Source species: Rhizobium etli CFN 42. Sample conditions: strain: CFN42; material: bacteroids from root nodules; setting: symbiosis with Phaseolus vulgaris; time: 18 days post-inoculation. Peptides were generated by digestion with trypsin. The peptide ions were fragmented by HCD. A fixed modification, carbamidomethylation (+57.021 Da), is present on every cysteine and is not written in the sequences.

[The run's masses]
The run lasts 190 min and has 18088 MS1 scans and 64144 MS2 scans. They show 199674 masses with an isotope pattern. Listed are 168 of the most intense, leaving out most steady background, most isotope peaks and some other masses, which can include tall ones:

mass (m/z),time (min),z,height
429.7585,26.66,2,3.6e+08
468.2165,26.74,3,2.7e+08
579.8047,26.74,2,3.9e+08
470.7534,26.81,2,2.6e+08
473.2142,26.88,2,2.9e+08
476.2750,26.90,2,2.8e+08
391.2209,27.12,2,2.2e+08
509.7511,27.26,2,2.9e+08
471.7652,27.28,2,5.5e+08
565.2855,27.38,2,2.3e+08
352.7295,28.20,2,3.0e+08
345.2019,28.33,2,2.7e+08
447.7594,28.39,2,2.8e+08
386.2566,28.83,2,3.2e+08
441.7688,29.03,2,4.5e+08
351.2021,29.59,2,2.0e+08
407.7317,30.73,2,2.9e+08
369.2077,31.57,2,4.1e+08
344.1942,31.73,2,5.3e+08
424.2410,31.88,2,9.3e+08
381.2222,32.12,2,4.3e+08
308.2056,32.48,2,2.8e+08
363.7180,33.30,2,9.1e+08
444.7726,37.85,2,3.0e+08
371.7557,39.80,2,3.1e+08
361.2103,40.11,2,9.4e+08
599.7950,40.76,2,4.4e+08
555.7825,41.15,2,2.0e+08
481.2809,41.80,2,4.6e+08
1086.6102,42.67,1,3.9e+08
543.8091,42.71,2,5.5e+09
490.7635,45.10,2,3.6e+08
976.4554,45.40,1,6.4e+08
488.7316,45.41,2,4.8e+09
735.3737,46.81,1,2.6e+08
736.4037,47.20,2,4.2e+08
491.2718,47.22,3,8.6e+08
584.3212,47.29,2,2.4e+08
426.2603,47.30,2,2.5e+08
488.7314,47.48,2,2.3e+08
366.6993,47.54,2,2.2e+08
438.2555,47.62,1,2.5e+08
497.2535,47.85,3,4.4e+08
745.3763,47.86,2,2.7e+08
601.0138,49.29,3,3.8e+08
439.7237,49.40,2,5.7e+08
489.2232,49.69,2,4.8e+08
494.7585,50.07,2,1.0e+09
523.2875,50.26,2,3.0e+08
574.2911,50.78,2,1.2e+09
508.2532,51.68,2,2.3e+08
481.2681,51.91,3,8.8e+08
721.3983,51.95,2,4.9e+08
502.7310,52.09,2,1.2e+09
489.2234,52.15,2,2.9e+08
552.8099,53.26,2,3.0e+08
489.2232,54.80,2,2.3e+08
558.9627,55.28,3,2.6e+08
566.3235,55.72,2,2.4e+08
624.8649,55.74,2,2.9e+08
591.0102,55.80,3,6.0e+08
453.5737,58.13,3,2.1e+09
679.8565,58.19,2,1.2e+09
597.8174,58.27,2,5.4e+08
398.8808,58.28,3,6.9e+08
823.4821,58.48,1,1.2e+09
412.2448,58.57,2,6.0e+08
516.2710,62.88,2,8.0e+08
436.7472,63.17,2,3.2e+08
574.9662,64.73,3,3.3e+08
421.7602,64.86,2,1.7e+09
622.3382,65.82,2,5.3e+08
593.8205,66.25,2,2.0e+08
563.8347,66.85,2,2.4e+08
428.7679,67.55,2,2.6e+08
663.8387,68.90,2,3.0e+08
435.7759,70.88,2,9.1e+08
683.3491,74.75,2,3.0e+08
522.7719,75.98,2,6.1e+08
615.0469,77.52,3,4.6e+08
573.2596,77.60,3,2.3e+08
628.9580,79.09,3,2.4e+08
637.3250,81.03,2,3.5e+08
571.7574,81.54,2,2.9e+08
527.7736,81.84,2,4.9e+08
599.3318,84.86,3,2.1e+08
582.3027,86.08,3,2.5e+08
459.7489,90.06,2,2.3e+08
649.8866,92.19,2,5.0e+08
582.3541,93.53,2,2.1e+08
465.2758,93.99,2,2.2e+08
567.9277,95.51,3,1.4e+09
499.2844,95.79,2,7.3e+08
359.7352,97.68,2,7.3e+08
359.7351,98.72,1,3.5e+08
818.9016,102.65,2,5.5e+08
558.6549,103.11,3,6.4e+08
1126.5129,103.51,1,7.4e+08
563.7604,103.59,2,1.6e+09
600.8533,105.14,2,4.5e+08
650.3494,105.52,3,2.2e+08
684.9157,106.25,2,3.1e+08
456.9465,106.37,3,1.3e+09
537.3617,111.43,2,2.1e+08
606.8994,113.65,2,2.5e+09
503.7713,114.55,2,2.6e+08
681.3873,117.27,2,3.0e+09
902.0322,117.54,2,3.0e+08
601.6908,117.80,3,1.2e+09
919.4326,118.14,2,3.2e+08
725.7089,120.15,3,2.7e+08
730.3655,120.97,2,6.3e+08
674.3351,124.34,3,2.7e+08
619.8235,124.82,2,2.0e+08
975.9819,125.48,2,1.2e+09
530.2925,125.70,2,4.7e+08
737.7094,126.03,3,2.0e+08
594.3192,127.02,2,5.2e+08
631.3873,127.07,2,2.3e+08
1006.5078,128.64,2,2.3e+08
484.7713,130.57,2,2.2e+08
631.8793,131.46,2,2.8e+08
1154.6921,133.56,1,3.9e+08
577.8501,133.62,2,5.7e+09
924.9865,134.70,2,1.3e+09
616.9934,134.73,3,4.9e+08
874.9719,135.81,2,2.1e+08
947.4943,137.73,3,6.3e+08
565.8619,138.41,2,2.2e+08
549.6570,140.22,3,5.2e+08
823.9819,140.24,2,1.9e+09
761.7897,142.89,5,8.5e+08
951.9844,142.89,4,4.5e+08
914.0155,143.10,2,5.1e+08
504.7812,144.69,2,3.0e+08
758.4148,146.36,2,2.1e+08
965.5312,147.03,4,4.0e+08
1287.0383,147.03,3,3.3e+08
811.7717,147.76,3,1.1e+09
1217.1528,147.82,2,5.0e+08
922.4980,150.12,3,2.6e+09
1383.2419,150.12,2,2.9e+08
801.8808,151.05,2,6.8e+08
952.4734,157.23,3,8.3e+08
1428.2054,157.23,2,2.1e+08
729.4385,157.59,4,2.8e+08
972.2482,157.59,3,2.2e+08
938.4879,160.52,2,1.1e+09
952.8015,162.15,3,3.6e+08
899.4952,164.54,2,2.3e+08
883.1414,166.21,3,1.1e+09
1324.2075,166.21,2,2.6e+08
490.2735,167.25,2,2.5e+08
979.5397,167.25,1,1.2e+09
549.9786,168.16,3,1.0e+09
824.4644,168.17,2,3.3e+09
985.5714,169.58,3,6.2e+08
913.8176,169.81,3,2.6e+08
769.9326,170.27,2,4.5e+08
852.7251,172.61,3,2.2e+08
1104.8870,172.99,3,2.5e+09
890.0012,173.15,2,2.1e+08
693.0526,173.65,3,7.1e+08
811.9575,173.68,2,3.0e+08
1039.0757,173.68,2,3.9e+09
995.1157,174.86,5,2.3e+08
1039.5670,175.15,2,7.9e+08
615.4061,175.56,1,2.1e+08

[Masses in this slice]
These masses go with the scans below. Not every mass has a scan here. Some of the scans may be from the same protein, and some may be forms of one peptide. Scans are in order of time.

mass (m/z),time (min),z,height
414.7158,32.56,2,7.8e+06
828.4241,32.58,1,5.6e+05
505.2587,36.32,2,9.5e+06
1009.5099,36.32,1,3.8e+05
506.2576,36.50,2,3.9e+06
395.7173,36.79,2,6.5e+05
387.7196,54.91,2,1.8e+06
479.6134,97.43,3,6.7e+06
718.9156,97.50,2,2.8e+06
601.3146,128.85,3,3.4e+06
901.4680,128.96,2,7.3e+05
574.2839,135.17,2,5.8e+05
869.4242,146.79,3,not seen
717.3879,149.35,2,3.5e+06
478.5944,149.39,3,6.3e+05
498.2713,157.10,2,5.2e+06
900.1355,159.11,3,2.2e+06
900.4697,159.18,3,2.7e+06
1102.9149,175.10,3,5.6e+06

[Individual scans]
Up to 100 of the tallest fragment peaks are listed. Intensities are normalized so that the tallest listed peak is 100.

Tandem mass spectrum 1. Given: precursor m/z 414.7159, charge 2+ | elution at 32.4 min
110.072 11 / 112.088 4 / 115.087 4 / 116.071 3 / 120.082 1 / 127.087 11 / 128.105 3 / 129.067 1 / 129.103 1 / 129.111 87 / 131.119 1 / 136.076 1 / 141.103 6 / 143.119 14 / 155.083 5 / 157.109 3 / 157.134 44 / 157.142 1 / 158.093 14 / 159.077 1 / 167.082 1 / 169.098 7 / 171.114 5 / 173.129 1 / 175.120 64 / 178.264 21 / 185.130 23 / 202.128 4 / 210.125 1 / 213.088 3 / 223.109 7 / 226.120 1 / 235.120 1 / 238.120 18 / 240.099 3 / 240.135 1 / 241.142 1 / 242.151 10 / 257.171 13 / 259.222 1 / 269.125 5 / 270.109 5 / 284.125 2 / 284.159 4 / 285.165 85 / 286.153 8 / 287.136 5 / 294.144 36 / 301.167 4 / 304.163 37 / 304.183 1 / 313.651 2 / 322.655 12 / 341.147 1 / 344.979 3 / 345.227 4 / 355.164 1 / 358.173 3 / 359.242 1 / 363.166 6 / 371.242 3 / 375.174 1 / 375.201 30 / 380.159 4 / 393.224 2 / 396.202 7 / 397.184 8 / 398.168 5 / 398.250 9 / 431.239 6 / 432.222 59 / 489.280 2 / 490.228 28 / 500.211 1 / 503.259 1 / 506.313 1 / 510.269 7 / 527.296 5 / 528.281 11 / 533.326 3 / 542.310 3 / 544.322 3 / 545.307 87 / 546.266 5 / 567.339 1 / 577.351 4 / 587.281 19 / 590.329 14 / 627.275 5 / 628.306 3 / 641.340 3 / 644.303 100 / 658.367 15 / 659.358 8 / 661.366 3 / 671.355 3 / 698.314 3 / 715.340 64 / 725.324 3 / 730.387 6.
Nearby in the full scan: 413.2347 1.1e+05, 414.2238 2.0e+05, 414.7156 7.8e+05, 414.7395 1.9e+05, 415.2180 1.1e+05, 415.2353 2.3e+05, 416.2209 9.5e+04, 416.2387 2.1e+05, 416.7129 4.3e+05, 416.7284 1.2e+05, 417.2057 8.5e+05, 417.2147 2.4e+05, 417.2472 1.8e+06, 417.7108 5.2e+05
Fragment matches: 175.120 is y1 +R; 304.163 is y2 +E; 375.201 is y3 +A; 490.228 is y4 +D; 587.281 is y5 +P; 294.144 is y5²⁺; 644.303 is y6 +G; 322.655 is y6²⁺; 715.340 is y7 +A; 358.173 is y7²⁺; 185.130 is b2 +LA; 242.151 is b3 +G; 157.109 is y1-H2O; 158.093 is y1-NH3; 286.153 is y2-H2O; 287.136 is y2-NH3; 627.275 is y6-NH3; 313.651 is y6-H2O²⁺; 698.314 is y7-NH3; 157.134 is a2; 127.087 is internal GP-CO; 129.067 is internal AG; 155.083 is internal GP; 213.088 is internal PD; 226.120 is internal AGP; 270.109 is internal GPD; 284.125 is internal PDA; 341.147 is internal AGPD; 112.088 is imm. R-NH3
Leading candidate: LAGPDAER (0.99)
From: Indoleacetamide hydrolase (RHE_PE00322, Q2K0W3)

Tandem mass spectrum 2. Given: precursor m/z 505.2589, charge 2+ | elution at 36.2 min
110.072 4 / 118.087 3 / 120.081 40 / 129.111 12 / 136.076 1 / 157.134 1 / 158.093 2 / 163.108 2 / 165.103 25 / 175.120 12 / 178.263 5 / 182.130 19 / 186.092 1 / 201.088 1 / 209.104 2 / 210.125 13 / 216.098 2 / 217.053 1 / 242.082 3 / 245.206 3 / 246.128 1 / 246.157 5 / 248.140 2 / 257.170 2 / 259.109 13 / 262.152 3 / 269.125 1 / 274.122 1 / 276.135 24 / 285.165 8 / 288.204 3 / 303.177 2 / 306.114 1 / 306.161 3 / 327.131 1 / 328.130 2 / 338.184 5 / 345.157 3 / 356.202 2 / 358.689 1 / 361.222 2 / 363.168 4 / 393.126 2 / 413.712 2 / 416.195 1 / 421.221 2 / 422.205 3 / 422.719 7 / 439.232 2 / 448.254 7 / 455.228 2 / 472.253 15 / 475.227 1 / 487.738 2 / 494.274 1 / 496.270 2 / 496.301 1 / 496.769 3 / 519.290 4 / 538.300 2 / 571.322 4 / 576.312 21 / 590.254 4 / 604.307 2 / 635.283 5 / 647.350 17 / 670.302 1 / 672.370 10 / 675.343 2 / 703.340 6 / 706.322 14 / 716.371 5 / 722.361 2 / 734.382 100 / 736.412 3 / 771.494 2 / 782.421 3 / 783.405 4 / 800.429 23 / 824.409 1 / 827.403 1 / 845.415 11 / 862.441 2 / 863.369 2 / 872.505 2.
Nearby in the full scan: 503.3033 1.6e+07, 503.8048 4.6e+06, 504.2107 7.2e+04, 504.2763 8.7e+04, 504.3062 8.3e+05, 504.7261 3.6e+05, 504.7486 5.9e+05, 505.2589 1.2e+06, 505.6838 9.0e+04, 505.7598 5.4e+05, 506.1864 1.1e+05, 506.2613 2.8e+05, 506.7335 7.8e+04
Fragment matches: 175.120 is y1 +R; 262.152 is y2 +S; 361.222 is y3 +V; 448.254 is y4 +S; 519.290 is y5 +A; 576.312 is y6 +G; 647.350 is y7 +A; 734.382 is y8 +S; 862.441 is y9 +Q; 276.135 is b2 +FQ; 363.168 is b3 +S; 158.093 is y1-NH3; 716.371 is y8-H2O; 358.689 is y8-H2O²⁺; 845.415 is y9-NH3; 422.719 is y9-H2O²⁺; 259.109 is b2-NH3; 345.157 is b3-H2O; 416.195 is b4-H2O; 248.140 is a2; 216.098 is internal QS; 120.081 is imm. F
Leading candidate: FQSAGASVSR (0.99)
From: Indoleacetamide hydrolase (RHE_PE00322, Q2K0W3)

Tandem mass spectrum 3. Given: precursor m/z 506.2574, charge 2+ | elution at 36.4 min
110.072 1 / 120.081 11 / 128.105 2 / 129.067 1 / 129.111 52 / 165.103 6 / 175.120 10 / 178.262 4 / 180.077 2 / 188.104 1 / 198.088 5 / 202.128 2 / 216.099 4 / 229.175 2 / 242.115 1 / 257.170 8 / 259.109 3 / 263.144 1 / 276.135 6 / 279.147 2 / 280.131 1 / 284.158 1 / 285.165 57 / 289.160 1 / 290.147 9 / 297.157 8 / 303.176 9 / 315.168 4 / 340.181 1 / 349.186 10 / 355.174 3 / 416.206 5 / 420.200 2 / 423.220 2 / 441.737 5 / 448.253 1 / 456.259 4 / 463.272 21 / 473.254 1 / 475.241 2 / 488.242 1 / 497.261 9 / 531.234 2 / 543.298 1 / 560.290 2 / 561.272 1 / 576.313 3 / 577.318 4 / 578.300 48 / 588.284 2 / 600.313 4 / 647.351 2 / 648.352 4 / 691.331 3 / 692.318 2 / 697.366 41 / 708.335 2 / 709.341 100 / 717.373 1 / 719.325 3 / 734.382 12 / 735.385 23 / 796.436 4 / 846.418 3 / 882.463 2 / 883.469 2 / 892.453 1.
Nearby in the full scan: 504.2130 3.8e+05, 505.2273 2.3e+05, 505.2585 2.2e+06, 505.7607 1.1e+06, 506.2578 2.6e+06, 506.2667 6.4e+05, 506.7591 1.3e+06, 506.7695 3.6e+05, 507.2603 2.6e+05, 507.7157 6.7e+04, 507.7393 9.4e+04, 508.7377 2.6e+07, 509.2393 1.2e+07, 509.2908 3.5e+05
Fragment matches: 175.120 is y1 +R; 448.253 is y4 +SVS; 576.313 is y6 +GA; 647.351 is y7 +A; 734.382 is y8 +S; 276.135 is b2 +FQ; 259.109 is b2-NH3; 120.081 is imm. F; 577.318 is y6 13C; 648.352 is y7 13C; 735.385 is y8 13C
Leading candidate: FQSAGASVSR isolated at M+2 (0.30)
From: Indoleacetamide hydrolase (RHE_PE00322, Q2K0W3), if the peptide is right

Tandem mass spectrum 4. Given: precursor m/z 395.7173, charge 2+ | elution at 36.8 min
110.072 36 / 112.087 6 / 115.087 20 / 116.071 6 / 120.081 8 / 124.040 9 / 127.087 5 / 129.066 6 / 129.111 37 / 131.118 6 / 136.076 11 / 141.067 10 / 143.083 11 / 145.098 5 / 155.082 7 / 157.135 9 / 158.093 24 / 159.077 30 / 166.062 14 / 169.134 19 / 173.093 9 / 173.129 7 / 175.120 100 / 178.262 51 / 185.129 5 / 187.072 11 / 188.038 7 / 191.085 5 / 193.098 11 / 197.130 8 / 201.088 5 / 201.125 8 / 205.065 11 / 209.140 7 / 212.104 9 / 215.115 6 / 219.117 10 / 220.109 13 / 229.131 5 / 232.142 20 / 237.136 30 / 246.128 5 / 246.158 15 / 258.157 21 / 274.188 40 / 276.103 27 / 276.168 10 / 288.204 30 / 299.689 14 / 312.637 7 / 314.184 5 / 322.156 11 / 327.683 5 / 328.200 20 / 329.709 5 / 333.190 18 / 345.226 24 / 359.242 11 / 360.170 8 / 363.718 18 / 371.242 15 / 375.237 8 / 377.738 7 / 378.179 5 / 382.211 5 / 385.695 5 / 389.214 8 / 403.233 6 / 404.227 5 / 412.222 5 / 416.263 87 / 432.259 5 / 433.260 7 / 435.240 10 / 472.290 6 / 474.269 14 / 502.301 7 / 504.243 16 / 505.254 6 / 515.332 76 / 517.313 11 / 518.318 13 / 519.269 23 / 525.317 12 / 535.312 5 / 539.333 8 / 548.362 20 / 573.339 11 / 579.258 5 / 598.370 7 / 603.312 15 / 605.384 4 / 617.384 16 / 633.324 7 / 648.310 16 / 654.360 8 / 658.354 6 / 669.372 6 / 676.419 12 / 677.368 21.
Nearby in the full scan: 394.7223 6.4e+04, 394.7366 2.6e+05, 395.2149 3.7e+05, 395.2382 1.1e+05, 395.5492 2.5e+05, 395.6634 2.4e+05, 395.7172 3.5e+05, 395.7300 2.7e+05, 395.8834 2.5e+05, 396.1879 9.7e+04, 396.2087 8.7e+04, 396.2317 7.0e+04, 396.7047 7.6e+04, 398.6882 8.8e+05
Fragment matches: 175.120 is y1 +R; 232.142 is y2 +G; 345.226 is y3 +I; 416.263 is y4 +A; 515.332 is y5 +V; 129.066 is b2 +AG; 276.103 is b3 +M(+15.99); 158.093 is y1-NH3; 215.115 is y2-NH3; 328.200 is y3-NH3; 598.370 is y6-CH4SO; 212.104 is b3-CH4SO; 382.211 is b5-CH4SO; 363.718 is precursor-CH4SO²⁺; 112.087 is imm. R-NH3
Leading candidate: AGM(+15.99)VAIGR (0.99)
From: Indoleacetamide hydrolase (RHE_PE00322, Q2K0W3)

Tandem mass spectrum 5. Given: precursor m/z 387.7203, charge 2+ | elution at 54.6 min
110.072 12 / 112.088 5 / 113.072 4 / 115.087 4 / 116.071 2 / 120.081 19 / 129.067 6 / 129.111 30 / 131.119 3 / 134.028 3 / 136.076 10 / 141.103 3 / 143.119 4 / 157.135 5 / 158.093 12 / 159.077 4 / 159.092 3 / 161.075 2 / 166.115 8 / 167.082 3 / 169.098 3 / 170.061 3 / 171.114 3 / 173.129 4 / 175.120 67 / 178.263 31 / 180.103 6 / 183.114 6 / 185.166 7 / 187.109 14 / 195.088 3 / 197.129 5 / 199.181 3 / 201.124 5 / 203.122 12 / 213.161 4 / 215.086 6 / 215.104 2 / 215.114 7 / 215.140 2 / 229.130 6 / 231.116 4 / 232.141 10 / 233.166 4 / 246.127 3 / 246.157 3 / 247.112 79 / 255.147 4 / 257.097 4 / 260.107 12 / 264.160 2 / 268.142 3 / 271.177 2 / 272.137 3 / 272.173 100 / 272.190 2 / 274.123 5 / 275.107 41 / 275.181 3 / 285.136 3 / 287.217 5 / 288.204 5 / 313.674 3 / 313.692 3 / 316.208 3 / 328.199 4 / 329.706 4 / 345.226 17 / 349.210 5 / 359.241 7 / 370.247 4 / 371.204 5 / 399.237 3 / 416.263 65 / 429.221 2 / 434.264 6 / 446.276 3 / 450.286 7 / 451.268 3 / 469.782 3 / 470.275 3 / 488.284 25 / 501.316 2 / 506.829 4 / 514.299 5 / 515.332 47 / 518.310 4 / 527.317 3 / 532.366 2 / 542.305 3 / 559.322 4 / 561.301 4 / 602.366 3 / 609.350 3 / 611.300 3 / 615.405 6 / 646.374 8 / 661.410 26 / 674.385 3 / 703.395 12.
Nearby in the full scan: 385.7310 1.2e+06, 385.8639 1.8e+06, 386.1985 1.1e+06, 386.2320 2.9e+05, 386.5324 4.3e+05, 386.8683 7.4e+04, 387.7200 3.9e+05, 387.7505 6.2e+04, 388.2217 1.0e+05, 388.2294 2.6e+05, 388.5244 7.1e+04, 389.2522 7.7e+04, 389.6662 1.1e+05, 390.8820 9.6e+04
Compared with scan 4, this peptide measures about 15.99 Da lighter. Recurring here: that scan's b2, y1, y2, y3, y4 and y5. Shifted by that mass: scan 4's b3 to 260.107.
Fragment matches: 175.120 is y1 +R; 232.141 is y2 +G; 345.226 is y3 +I; 416.263 is y4 +A; 515.332 is y5 +V; 646.374 is y6 +M; 703.395 is y7 +G; 129.067 is b2 +AG; 260.107 is b3 +M; 158.093 is y1-NH3; 215.114 is y2-NH3; 328.199 is y3-NH3; 399.237 is y4-NH3; 112.088 is imm. R-NH3
Leading candidate: AGMVAIGR (0.99)
From: Indoleacetamide hydrolase (RHE_PE00322, Q2K0W3)

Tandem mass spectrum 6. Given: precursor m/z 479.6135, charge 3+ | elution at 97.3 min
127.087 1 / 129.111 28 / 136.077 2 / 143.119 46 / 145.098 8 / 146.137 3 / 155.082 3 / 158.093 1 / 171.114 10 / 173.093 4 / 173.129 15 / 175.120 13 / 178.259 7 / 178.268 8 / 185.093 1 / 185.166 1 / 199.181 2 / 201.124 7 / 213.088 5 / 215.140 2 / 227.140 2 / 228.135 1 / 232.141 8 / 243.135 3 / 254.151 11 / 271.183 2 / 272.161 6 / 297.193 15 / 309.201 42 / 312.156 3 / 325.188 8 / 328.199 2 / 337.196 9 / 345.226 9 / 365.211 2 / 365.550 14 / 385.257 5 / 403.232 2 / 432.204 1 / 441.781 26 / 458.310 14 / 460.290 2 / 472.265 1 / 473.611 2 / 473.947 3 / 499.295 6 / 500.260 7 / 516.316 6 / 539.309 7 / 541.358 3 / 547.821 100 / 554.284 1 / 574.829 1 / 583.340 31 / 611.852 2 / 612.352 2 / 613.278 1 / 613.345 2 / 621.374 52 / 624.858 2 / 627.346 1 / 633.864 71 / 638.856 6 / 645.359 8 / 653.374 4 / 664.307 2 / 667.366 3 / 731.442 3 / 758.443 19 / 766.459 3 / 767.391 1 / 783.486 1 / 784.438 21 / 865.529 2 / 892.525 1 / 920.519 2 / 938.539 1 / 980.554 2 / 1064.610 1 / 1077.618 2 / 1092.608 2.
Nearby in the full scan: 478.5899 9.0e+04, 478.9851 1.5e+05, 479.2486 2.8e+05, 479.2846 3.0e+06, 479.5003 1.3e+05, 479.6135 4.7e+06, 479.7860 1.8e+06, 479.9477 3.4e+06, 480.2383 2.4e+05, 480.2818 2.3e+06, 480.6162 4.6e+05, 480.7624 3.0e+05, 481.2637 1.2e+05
Fragment matches: 175.120 is y1 +R; 385.257 is y3 +PL; 541.358 is y4 +R; 271.183 is y4²⁺; 783.486 is y6 +IE; 441.781 is y7²⁺ +V; 499.295 is y8²⁺ +D; 547.821 is y9²⁺ +P; 583.340 is y10²⁺ +A; 633.864 is y11²⁺ +T; 171.114 is b2 +GL; 272.161 is b3 +T; 158.093 is y1-NH3; 653.374 is y5-NH3; 766.459 is y6-NH3; 865.529 is y7-NH3; 980.554 is y8-NH3; 1077.618 is y9-NH3; 539.309 is y9-NH3²⁺; 574.829 is y10-NH3²⁺; 624.858 is y11-H2O²⁺; 254.151 is b3-H2O; 325.188 is b4-H2O; 143.119 is a2; 473.611 is precursor-H2O³⁺; 145.098 is internal TA-CO; 155.082 is internal TA-H2O; 173.093 is internal TA; 185.093 is internal PD-CO; 213.088 is internal PD; 215.140 is internal LT; 243.135 is internal IE; 312.156 is internal PDV; 554.284 is internal PDVIE; 473.947 is precursor-H2O³⁺ 13C
Leading candidate: GLTAPDVIERPLR (0.99)
From: Indoleacetamide hydrolase (RHE_PE00322, Q2K0W3)
Probably mixed in: TVIEIIDR, charge 2, m/z 479.78; its peaks: 201.124 is b2; 403.232 is y3; 516.316 is y4; 645.359 is y5; 758.443 is y6

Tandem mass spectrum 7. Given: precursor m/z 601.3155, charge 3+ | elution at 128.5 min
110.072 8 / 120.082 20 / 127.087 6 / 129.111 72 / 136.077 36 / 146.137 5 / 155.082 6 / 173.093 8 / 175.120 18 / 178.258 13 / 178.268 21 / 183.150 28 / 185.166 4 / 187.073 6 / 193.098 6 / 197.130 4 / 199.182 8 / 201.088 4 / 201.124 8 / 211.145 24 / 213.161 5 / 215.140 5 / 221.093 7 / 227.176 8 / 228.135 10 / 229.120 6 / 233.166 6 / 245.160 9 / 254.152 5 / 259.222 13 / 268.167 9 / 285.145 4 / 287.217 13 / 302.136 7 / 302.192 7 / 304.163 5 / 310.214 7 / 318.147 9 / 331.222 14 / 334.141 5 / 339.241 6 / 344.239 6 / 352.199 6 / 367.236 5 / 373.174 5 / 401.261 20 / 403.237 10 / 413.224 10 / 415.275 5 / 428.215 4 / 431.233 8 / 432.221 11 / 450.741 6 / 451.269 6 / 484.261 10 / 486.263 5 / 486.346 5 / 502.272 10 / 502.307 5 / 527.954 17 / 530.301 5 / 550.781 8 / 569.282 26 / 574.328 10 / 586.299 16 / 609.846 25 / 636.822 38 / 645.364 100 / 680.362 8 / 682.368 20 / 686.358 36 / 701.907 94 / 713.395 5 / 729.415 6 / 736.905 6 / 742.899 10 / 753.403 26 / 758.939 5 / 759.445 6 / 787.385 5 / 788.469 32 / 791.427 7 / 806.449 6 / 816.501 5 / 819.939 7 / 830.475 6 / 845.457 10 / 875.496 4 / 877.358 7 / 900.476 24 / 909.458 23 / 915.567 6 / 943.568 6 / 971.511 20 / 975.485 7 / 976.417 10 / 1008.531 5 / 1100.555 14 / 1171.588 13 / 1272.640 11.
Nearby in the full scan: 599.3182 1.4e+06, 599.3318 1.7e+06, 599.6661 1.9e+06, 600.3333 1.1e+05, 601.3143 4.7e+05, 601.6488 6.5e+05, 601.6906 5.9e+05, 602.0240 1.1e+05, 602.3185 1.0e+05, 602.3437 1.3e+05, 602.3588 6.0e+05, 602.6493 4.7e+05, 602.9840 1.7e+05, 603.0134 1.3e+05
Fragment matches: 175.120 is y1 +R; 304.163 is y2 +E; 432.221 is y3 +Q; 569.282 is y4 +H; 285.145 is y4²⁺; 682.368 is y5 +L; 753.403 is y6 +A; 900.476 is y7 +F; 450.741 is y7²⁺; 971.511 is y8 +A; 486.263 is y8²⁺; 1100.555 is y9 +E; 550.781 is y9²⁺; 1171.588 is y10 +A; 586.299 is y10²⁺; 1272.640 is y11 +T; 636.822 is y11²⁺; 686.358 is y12²⁺ +V; 742.899 is y13²⁺ +L; 791.427 is y14²⁺ +P; 527.954 is y14³⁺; 819.939 is y15²⁺ +G; 221.093 is b2 +YG; 318.147 is b3 +P; 431.233 is b4 +L; 530.301 is b5 +V; 413.224 is b4-H2O; 193.098 is a2; 403.237 is a4; 502.307 is a5; 268.167 is internal GPL; 302.136 is internal TAE; 310.214 is internal PLV; 367.236 is internal GPLV; 373.174 is internal TAEA; 110.072 is imm. H; 120.082 is imm. F; 136.077 is imm. Y
Leading candidate: YGPLVTAEAFALHQER (0.99)
From: Indoleacetamide hydrolase (RHE_PE00322, Q2K0W3)

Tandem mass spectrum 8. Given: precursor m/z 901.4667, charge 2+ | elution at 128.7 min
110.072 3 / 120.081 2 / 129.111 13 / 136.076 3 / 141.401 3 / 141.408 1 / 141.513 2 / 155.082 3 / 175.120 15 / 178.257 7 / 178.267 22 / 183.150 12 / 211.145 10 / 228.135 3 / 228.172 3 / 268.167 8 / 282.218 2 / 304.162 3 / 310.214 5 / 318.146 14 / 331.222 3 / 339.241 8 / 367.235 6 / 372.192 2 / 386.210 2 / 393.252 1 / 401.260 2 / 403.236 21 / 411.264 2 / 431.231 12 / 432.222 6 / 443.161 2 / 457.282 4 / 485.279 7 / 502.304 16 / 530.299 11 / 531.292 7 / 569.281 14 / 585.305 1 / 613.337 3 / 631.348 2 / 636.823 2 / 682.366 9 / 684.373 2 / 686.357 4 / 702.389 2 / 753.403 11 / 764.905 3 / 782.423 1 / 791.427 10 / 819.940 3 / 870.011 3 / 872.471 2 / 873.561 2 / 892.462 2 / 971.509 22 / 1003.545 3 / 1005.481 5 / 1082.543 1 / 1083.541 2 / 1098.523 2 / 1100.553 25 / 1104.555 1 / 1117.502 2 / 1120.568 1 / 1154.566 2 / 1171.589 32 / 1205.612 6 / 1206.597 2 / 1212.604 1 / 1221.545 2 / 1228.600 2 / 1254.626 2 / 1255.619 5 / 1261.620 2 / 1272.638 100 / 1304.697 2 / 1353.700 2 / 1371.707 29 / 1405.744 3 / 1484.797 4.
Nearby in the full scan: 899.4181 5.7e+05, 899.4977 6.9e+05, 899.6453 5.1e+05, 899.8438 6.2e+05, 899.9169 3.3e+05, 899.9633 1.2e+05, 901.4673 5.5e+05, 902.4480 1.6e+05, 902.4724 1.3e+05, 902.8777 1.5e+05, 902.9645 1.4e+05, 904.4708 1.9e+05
The same neutral mass as scan 7, at another charge and at about the same time. The peaks in common include scan 7's y8, y9, y10, y11, y11²⁺, y12²⁺, y14²⁺ and y15²⁺.
Fragment matches: 175.120 is y1 +R; 304.162 is y2 +E; 432.222 is y3 +Q; 569.281 is y4 +H; 682.366 is y5 +L; 753.403 is y6 +A; 971.509 is y8 +AF; 1100.553 is y9 +E; 1171.589 is y10 +A; 1272.638 is y11 +T; 636.823 is y11²⁺; 1371.707 is y12 +V; 686.357 is y12²⁺; 1484.797 is y13 +L; 791.427 is y14²⁺ +P; 819.940 is y15²⁺ +G; 318.146 is b3 +YGP; 431.231 is b4 +L; 530.299 is b5 +V; 631.348 is b6 +T; 702.389 is b7 +A; 1120.568 is b11; 1082.543 is y9-H2O; 1154.566 is y10-NH3; 1254.626 is y11-H2O; 1255.619 is y11-NH3; 1353.700 is y12-H2O; 782.423 is y14-H2O²⁺; 613.337 is b6-H2O; 684.373 is b7-H2O; 403.236 is a4; 502.304 is a5; 892.462 is precursor-H2O²⁺; 155.082 is internal GP; 183.150 is internal PL-CO; 211.145 is internal PL; 268.167 is internal GPL; 310.214 is internal PLV; 367.235 is internal GPLV; 411.264 is internal PLVT; 110.072 is imm. H; 120.081 is imm. F; 136.076 is imm. Y
Leading candidate: YGPLVTAEAFALHQER (0.99)
From: Indoleacetamide hydrolase (RHE_PE00322, Q2K0W3)

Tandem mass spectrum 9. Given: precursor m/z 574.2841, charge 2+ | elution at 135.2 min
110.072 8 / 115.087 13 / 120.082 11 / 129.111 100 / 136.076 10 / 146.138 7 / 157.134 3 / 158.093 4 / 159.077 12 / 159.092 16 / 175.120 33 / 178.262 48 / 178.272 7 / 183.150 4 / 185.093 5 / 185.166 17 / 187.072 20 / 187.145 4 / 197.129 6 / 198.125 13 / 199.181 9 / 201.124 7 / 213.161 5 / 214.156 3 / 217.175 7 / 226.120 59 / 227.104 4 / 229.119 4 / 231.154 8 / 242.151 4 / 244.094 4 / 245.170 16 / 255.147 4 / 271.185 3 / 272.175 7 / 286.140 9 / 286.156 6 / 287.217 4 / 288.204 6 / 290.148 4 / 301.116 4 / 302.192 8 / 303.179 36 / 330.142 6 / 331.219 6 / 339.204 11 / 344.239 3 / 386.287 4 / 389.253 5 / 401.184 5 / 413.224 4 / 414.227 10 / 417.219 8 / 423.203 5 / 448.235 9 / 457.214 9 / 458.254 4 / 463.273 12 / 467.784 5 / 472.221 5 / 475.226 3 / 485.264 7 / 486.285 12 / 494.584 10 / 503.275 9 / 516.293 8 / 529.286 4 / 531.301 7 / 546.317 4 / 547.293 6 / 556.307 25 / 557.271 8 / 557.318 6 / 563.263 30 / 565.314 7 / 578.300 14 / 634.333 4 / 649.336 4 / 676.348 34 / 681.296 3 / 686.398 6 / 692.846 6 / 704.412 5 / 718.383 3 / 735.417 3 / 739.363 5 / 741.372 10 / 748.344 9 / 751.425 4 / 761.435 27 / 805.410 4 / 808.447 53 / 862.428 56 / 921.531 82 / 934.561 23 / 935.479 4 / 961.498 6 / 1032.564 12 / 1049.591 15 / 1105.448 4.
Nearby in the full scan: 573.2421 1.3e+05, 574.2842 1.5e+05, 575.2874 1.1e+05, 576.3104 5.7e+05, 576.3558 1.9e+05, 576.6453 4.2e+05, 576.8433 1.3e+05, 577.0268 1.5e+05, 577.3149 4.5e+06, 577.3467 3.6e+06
Fragment matches: 175.120 is y1 +R; 448.235 is y4 +AAM; 563.263 is y5 +D; 676.348 is y6 +I; 862.428 is y7 +W; 961.498 is y8 +V; 187.072 is b2 +DA; 286.140 is b3 +V; 472.221 is b4 +W; 158.093 is y1-NH3; 423.203 is y7-NH3²⁺; 159.077 is a2; 159.092 is imm. W
Leading candidate: DAVWIDAAMR (0.99)
From: Indoleacetamide hydrolase (RHE_PE00322, Q2K0W3)

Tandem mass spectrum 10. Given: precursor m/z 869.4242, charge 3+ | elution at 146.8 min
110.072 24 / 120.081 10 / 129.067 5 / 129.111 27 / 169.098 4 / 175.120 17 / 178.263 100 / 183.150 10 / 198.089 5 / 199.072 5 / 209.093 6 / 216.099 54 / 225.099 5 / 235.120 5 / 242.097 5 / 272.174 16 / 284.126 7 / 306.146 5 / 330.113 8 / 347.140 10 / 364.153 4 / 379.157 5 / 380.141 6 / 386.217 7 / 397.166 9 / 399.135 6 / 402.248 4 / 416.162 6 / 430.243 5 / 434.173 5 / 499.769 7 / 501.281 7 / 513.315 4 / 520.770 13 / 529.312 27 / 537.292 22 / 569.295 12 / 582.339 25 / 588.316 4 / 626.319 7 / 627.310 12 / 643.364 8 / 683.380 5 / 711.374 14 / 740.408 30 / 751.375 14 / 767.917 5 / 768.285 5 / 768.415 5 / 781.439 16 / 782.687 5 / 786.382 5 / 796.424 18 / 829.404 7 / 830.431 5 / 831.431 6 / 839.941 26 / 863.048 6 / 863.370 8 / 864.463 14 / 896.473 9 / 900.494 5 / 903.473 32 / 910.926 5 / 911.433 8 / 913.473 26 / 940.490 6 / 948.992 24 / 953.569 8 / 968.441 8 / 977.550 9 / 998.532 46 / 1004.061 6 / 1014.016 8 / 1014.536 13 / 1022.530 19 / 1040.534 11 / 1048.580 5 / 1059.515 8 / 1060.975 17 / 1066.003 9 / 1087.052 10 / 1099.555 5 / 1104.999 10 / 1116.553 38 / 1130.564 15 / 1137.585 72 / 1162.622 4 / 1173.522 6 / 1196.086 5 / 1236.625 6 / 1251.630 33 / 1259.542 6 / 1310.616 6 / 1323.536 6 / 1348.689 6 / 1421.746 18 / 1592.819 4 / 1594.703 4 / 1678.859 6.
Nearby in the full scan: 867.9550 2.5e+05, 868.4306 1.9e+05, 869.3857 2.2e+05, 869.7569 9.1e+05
Fragment matches: 175.120 is y1 +R; 272.174 is y2 +P; 386.217 is y3 +N; 582.339 is y5 +PV; 740.408 is y7 +GT; 903.473 is y8 +Y; 1040.534 is y9 +H; 520.770 is y9²⁺; 1137.585 is y10 +P; 569.295 is y10²⁺; 1251.630 is y11 +N; 626.319 is y11²⁺; 1421.746 is y13 +GI; 711.374 is y13²⁺; 767.917 is y14²⁺ +L; 796.424 is y15²⁺ +G; 839.941 is y16²⁺ +S; 913.473 is y17²⁺ +F; 948.992 is y18²⁺ +A; 1022.530 is y19²⁺ +F; 1087.052 is y20²⁺ +E; 1130.564 is y21²⁺ +S; 1196.086 is y22²⁺ +M; 216.099 is b2 +TN; 347.140 is b3 +M; 434.173 is b4 +S; 831.431 is y16-NH3²⁺; 940.490 is y18-NH3²⁺; 1014.016 is y19-NH3²⁺; 198.089 is b2-H2O; 199.072 is b2-NH3; 330.113 is b3-NH3; 416.162 is b4-H2O; 235.120 is internal PH; 306.146 is internal AFS; 364.153 is internal SEF; 110.072 is imm. H; 120.081 is imm. F; 768.415 is y14²⁺ 13C
Leading candidate: TNMSEFAFSGLGINPHYGTPVNPR (0.99)
From: Indoleacetamide hydrolase (RHE_PE00322, Q2K0W3)

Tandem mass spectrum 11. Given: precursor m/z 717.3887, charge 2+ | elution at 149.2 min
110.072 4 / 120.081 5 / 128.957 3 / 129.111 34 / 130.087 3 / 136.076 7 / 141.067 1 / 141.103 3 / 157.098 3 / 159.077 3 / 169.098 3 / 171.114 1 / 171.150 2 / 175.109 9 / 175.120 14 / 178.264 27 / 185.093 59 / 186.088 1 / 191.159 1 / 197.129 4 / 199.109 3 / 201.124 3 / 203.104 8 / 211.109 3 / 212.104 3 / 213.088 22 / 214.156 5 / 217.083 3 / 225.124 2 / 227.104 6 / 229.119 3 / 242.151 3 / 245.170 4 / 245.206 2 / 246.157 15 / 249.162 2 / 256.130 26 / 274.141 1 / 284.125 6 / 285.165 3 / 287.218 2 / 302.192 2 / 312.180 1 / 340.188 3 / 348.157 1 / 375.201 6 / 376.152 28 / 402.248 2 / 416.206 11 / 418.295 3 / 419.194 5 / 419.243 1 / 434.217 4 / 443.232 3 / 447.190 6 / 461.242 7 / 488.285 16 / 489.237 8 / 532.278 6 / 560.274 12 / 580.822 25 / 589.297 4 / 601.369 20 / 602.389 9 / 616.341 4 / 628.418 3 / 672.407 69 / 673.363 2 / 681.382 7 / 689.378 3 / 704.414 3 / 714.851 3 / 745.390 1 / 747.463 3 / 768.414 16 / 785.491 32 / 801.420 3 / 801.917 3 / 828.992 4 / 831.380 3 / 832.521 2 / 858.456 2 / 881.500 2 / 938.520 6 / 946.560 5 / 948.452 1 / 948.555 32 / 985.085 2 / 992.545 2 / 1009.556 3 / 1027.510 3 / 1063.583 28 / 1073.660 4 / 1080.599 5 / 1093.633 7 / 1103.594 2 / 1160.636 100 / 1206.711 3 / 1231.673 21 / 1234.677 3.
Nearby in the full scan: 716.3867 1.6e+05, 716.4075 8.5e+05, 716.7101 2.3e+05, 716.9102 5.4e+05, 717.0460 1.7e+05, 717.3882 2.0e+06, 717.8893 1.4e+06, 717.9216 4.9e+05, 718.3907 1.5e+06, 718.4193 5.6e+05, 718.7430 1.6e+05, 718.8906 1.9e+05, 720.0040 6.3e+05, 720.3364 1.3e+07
Fragment matches: 175.120 is y1 +R; 246.157 is y2 +A; 375.201 is y3 +E; 488.285 is y4 +L; 601.369 is y5 +I; 672.407 is y6 +A; 785.491 is y7 +I; 948.555 is y8 +Y; 1063.583 is y9 +D; 1160.636 is y10 +P; 580.822 is y10²⁺; 1231.673 is y11 +A; 616.341 is y11²⁺; 203.104 is b2 +TT; 274.141 is b3 +A; 185.093 is b2-H2O; 256.130 is b3-H2O; 175.109 is a2; 141.103 is internal AP-CO; 169.098 is internal AP; 213.088 is internal PD; 284.125 is internal APD; 376.152 is internal PDY; 447.190 is internal APDY; 489.237 is internal PDYI; 560.274 is internal PDYIA; 673.363 is internal PDYIAI; 136.076 is imm. Y
Leading candidate: TTAPDYIAILEAR (0.99)
From: Indoleacetamide hydrolase (RHE_PE00322, Q2K0W3)

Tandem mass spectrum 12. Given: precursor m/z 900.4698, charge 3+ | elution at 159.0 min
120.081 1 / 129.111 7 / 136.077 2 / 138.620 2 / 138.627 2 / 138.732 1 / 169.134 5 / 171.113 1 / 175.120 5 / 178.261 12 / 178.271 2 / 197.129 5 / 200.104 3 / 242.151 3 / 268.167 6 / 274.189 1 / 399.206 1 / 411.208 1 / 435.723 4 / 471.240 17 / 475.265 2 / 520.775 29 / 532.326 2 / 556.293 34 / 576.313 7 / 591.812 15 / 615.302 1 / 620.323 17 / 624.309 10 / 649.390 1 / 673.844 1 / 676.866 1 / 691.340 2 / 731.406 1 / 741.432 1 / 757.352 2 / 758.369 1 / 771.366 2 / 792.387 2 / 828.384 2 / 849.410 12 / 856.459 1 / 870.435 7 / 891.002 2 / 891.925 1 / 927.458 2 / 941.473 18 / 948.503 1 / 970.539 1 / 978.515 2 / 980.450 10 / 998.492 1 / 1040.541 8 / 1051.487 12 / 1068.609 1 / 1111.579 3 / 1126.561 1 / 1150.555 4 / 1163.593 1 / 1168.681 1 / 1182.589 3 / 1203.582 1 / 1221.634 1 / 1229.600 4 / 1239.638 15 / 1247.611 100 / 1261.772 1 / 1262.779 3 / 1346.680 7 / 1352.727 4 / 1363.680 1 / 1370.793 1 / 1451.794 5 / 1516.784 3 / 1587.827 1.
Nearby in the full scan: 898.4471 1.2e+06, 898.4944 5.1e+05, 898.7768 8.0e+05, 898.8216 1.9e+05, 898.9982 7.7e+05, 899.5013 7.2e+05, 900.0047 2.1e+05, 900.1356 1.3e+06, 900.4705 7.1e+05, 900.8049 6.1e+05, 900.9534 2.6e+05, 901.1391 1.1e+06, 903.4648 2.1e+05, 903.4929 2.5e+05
Fragment matches: 175.120 is y1 +R; 274.189 is y2 +V; 475.265 is y5 +GGS; 576.313 is y6 +T; 691.340 is y7 +D; 792.387 is y8 +T; 849.410 is y9 +G; 980.450 is y10 +M; 1051.487 is y11 +A; 1150.555 is y12 +V; 1247.611 is y13 +P; 624.309 is y13²⁺; 1346.680 is y14 +V; 673.844 is y14²⁺; 1516.784 is y16 +GL; 1587.827 is y17 +A; 268.167 is b3 +IPG; 771.366 is b10; 870.435 is b11 +V; 941.473 is b12 +A; 1040.541 is b13 +V; 1111.579 is b14 +A; 1239.638 is b16 +AG; 1352.727 is b17 +L; 1451.794 is b18 +V; 1229.600 is y13-H2O; 615.302 is y13-H2O²⁺; 1221.634 is b16-H2O; 169.134 is internal VP-CO; 171.113 is internal VA; 197.129 is internal VP; 200.104 is internal AAG; 242.151 is internal AVA; 399.206 is internal PVAM
Leading candidate: IPGGSSSGAGVAVAAGLVPVAMGTDTGGSVR isolated at M+1 (0.90) / PIGGSSSGAGVAVAAGLVPVAMGTDTGGSVR isolated at M+1 (0.05)
From: Indoleacetamide hydrolase (RHE_PE00322, Q2K0W3)

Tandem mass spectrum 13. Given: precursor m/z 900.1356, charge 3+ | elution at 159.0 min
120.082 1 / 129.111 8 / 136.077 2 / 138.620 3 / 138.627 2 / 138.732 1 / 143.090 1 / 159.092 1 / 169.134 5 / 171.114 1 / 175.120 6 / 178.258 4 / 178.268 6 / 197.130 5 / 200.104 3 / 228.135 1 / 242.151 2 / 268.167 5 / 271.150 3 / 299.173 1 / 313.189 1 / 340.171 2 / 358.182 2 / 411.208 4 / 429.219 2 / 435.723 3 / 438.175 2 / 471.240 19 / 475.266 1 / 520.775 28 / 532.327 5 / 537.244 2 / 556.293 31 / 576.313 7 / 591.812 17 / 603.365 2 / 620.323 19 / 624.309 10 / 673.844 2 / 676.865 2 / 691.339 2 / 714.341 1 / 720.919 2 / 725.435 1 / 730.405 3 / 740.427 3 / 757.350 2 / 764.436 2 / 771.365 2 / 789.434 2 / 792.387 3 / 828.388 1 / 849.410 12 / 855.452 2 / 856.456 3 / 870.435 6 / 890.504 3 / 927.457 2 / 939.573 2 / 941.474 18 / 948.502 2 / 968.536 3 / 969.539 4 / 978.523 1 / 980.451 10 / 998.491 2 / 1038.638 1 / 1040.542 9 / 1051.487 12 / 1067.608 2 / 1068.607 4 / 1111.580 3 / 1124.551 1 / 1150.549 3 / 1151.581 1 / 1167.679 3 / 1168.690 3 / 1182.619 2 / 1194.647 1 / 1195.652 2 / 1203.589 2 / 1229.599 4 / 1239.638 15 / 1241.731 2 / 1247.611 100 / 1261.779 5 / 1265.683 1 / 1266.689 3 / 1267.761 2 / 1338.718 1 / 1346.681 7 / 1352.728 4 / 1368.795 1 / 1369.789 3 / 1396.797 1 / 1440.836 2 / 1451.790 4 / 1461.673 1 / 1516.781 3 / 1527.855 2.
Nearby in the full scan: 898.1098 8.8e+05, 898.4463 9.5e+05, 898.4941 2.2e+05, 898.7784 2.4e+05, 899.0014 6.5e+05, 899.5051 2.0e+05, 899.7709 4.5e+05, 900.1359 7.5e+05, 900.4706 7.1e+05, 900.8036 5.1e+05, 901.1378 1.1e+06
Fragment matches: 175.120 is y1 +R; 475.266 is y5; 576.313 is y6 +T; 691.339 is y7 +D; 792.387 is y8 +T; 849.410 is y9 +G; 980.451 is y10 +M; 1051.487 is y11 +A; 1150.549 is y12 +V; 1247.611 is y13 +P; 624.309 is y13²⁺; 1346.681 is y14 +V; 673.844 is y14²⁺; 1516.781 is y16 +GL; 268.167 is b3 +IPG; 714.341 is b9; 771.365 is b10 +G; 870.435 is b11 +V; 941.474 is b12 +A; 1040.542 is b13 +V; 1111.580 is b14 +A; 1182.619 is b15 +A; 1239.638 is b16 +G; 1352.728 is b17 +L; 1451.790 is b18 +V; 1229.599 is y13-H2O; 169.134 is internal VP-CO; 171.114 is internal VA; 197.130 is internal VP; 200.104 is internal AAG; 228.135 is internal AGV; 242.151 is internal AVA; 299.173 is internal AGVA; 313.189 is internal AVAA
Leading candidate: IPGGSSSGAGVAVAAGLVPVAMGTDTGGSVR (0.90) / PIGGSSSGAGVAVAAGLVPVAMGTDTGGSVR (0.10)
From: Indoleacetamide hydrolase (RHE_PE00322, Q2K0W3)

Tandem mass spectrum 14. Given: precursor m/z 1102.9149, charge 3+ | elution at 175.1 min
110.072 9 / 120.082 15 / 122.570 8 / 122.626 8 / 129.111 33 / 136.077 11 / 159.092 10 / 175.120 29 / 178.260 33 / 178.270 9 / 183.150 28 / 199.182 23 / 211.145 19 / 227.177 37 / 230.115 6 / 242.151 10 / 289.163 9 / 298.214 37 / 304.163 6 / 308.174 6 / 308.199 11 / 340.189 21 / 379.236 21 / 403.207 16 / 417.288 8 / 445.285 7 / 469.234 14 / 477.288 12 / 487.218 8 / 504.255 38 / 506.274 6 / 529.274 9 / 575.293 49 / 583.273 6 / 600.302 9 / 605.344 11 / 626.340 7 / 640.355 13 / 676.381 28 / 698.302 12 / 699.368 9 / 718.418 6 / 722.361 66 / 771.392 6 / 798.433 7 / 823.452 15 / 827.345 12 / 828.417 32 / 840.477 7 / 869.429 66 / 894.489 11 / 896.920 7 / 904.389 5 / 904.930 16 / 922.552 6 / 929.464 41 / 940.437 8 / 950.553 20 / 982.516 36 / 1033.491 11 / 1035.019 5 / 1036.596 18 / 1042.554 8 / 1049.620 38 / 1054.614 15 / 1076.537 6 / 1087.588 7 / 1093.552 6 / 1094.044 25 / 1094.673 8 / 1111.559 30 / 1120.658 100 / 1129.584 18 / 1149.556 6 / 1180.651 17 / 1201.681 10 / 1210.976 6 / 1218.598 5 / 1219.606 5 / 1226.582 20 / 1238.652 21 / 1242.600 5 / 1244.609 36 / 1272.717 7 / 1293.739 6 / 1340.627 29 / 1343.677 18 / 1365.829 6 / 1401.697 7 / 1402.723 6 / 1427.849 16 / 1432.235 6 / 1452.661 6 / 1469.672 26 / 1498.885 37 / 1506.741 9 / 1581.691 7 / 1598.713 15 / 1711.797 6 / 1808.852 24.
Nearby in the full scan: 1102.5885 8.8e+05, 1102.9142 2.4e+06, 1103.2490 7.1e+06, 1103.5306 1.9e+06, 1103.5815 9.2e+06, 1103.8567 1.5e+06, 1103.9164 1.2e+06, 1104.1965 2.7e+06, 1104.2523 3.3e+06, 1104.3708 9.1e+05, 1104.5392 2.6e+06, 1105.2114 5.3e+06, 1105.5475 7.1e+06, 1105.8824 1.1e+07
Fragment matches: 175.120 is y1 +R; 289.163 is y2 +N; 403.207 is y3 +N; 504.255 is y4 +T; 575.293 is y5 +A; 722.361 is y6 +F; 869.429 is y7 +F; 982.516 is y8 +L; 1111.559 is y9 +E; 1226.582 is y10 +D; 1340.627 is y11 +N; 1469.672 is y12 +E; 1598.713 is y13 +E; 1711.797 is y14 +L; 1808.852 is y15 +P; 904.930 is y15²⁺; 1094.044 is y19²⁺; 227.177 is b2 +IL; 298.214 is b3 +A; 445.285 is b4 +F; 950.553 is b9; 1049.620 is b10 +V; 1120.658 is b11 +A; 1427.849 is b14 +PPI; 1498.885 is b15 +A; 1093.552 is y9-H2O; 1581.691 is y13-NH3; 199.182 is a2; 417.288 is a4; 922.552 is a9; 183.150 is internal PI-CO; 211.145 is internal PI; 308.174 is internal VAH; 308.199 is internal PPI; 340.189 is internal PLE; 379.236 is internal APPI; 469.234 is internal PLEE; 506.274 is internal PTVAH; 583.273 is internal PLEEN; 605.344 is internal PTVAHV; 698.302 is internal PLEEND; 110.072 is imm. H; 120.082 is imm. F
Leading candidate: ILAFPTVAHVAPPIAPLEENDELFFATNNR (0.99)
From: Indoleacetamide hydrolase (RHE_PE00322, Q2K0W3)

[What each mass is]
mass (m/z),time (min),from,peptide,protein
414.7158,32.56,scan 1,LAGPDAER,Indoleacetamide hydrolase (Q2K0W3)
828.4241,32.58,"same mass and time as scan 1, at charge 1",LAGPDAER,Indoleacetamide hydrolase (Q2K0W3)
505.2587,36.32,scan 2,FQSAGASVSR,Indoleacetamide hydrolase (Q2K0W3)
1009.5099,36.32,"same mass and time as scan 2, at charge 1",FQSAGASVSR,Indoleacetamide hydrolase (Q2K0W3)
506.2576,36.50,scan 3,FQSAGASVSR isolated at M+2 (only a guess),"Indoleacetamide hydrolase (Q2K0W3), if the peptide is right"
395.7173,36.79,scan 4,AGM(+15.99)VAIGR,Indoleacetamide hydrolase (Q2K0W3)
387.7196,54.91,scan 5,AGMVAIGR,Indoleacetamide hydrolase (Q2K0W3)
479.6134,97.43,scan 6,GLTAPDVIERPLR,Indoleacetamide hydrolase (Q2K0W3)
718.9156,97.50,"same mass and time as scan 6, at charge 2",GLTAPDVIERPLR,Indoleacetamide hydrolase (Q2K0W3)
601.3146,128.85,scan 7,YGPLVTAEAFALHQER,Indoleacetamide hydrolase (Q2K0W3)
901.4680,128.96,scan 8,YGPLVTAEAFALHQER,Indoleacetamide hydrolase (Q2K0W3)
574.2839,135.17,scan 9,DAVWIDAAMR,Indoleacetamide hydrolase (Q2K0W3)
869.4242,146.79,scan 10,TNMSEFAFSGLGINPHYGTPVNPR,Indoleacetamide hydrolase (Q2K0W3)
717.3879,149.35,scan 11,TTAPDYIAILEAR,Indoleacetamide hydrolase (Q2K0W3)
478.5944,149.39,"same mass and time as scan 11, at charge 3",TTAPDYIAILEAR,Indoleacetamide hydrolase (Q2K0W3)
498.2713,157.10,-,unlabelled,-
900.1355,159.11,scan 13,IPGGSSSGAGVAVAAGLVPVAMGTDTGGSVR,Indoleacetamide hydrolase (Q2K0W3)
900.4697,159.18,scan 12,IPGGSSSGAGVAVAAGLVPVAMGTDTGGSVR isolated at M+1,Indoleacetamide hydrolase (Q2K0W3)
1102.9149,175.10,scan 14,ILAFPTVAHVAPPIAPLEENDELFFATNNR,Indoleacetamide hydrolase (Q2K0W3)

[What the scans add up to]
- Scans 1, 2, 4, 5, 6, 7, 8, 9, 10, 11, 12, 13 and 14: 10 peptides of Indoleacetamide hydrolase (RHE_PE00322, Q2K0W3). These scans cover residues 116-147, 154-184, 226-248, 278-287, 303-326, 341-353 and 368-397 of its 456 residues. Scan 3 may belong here too.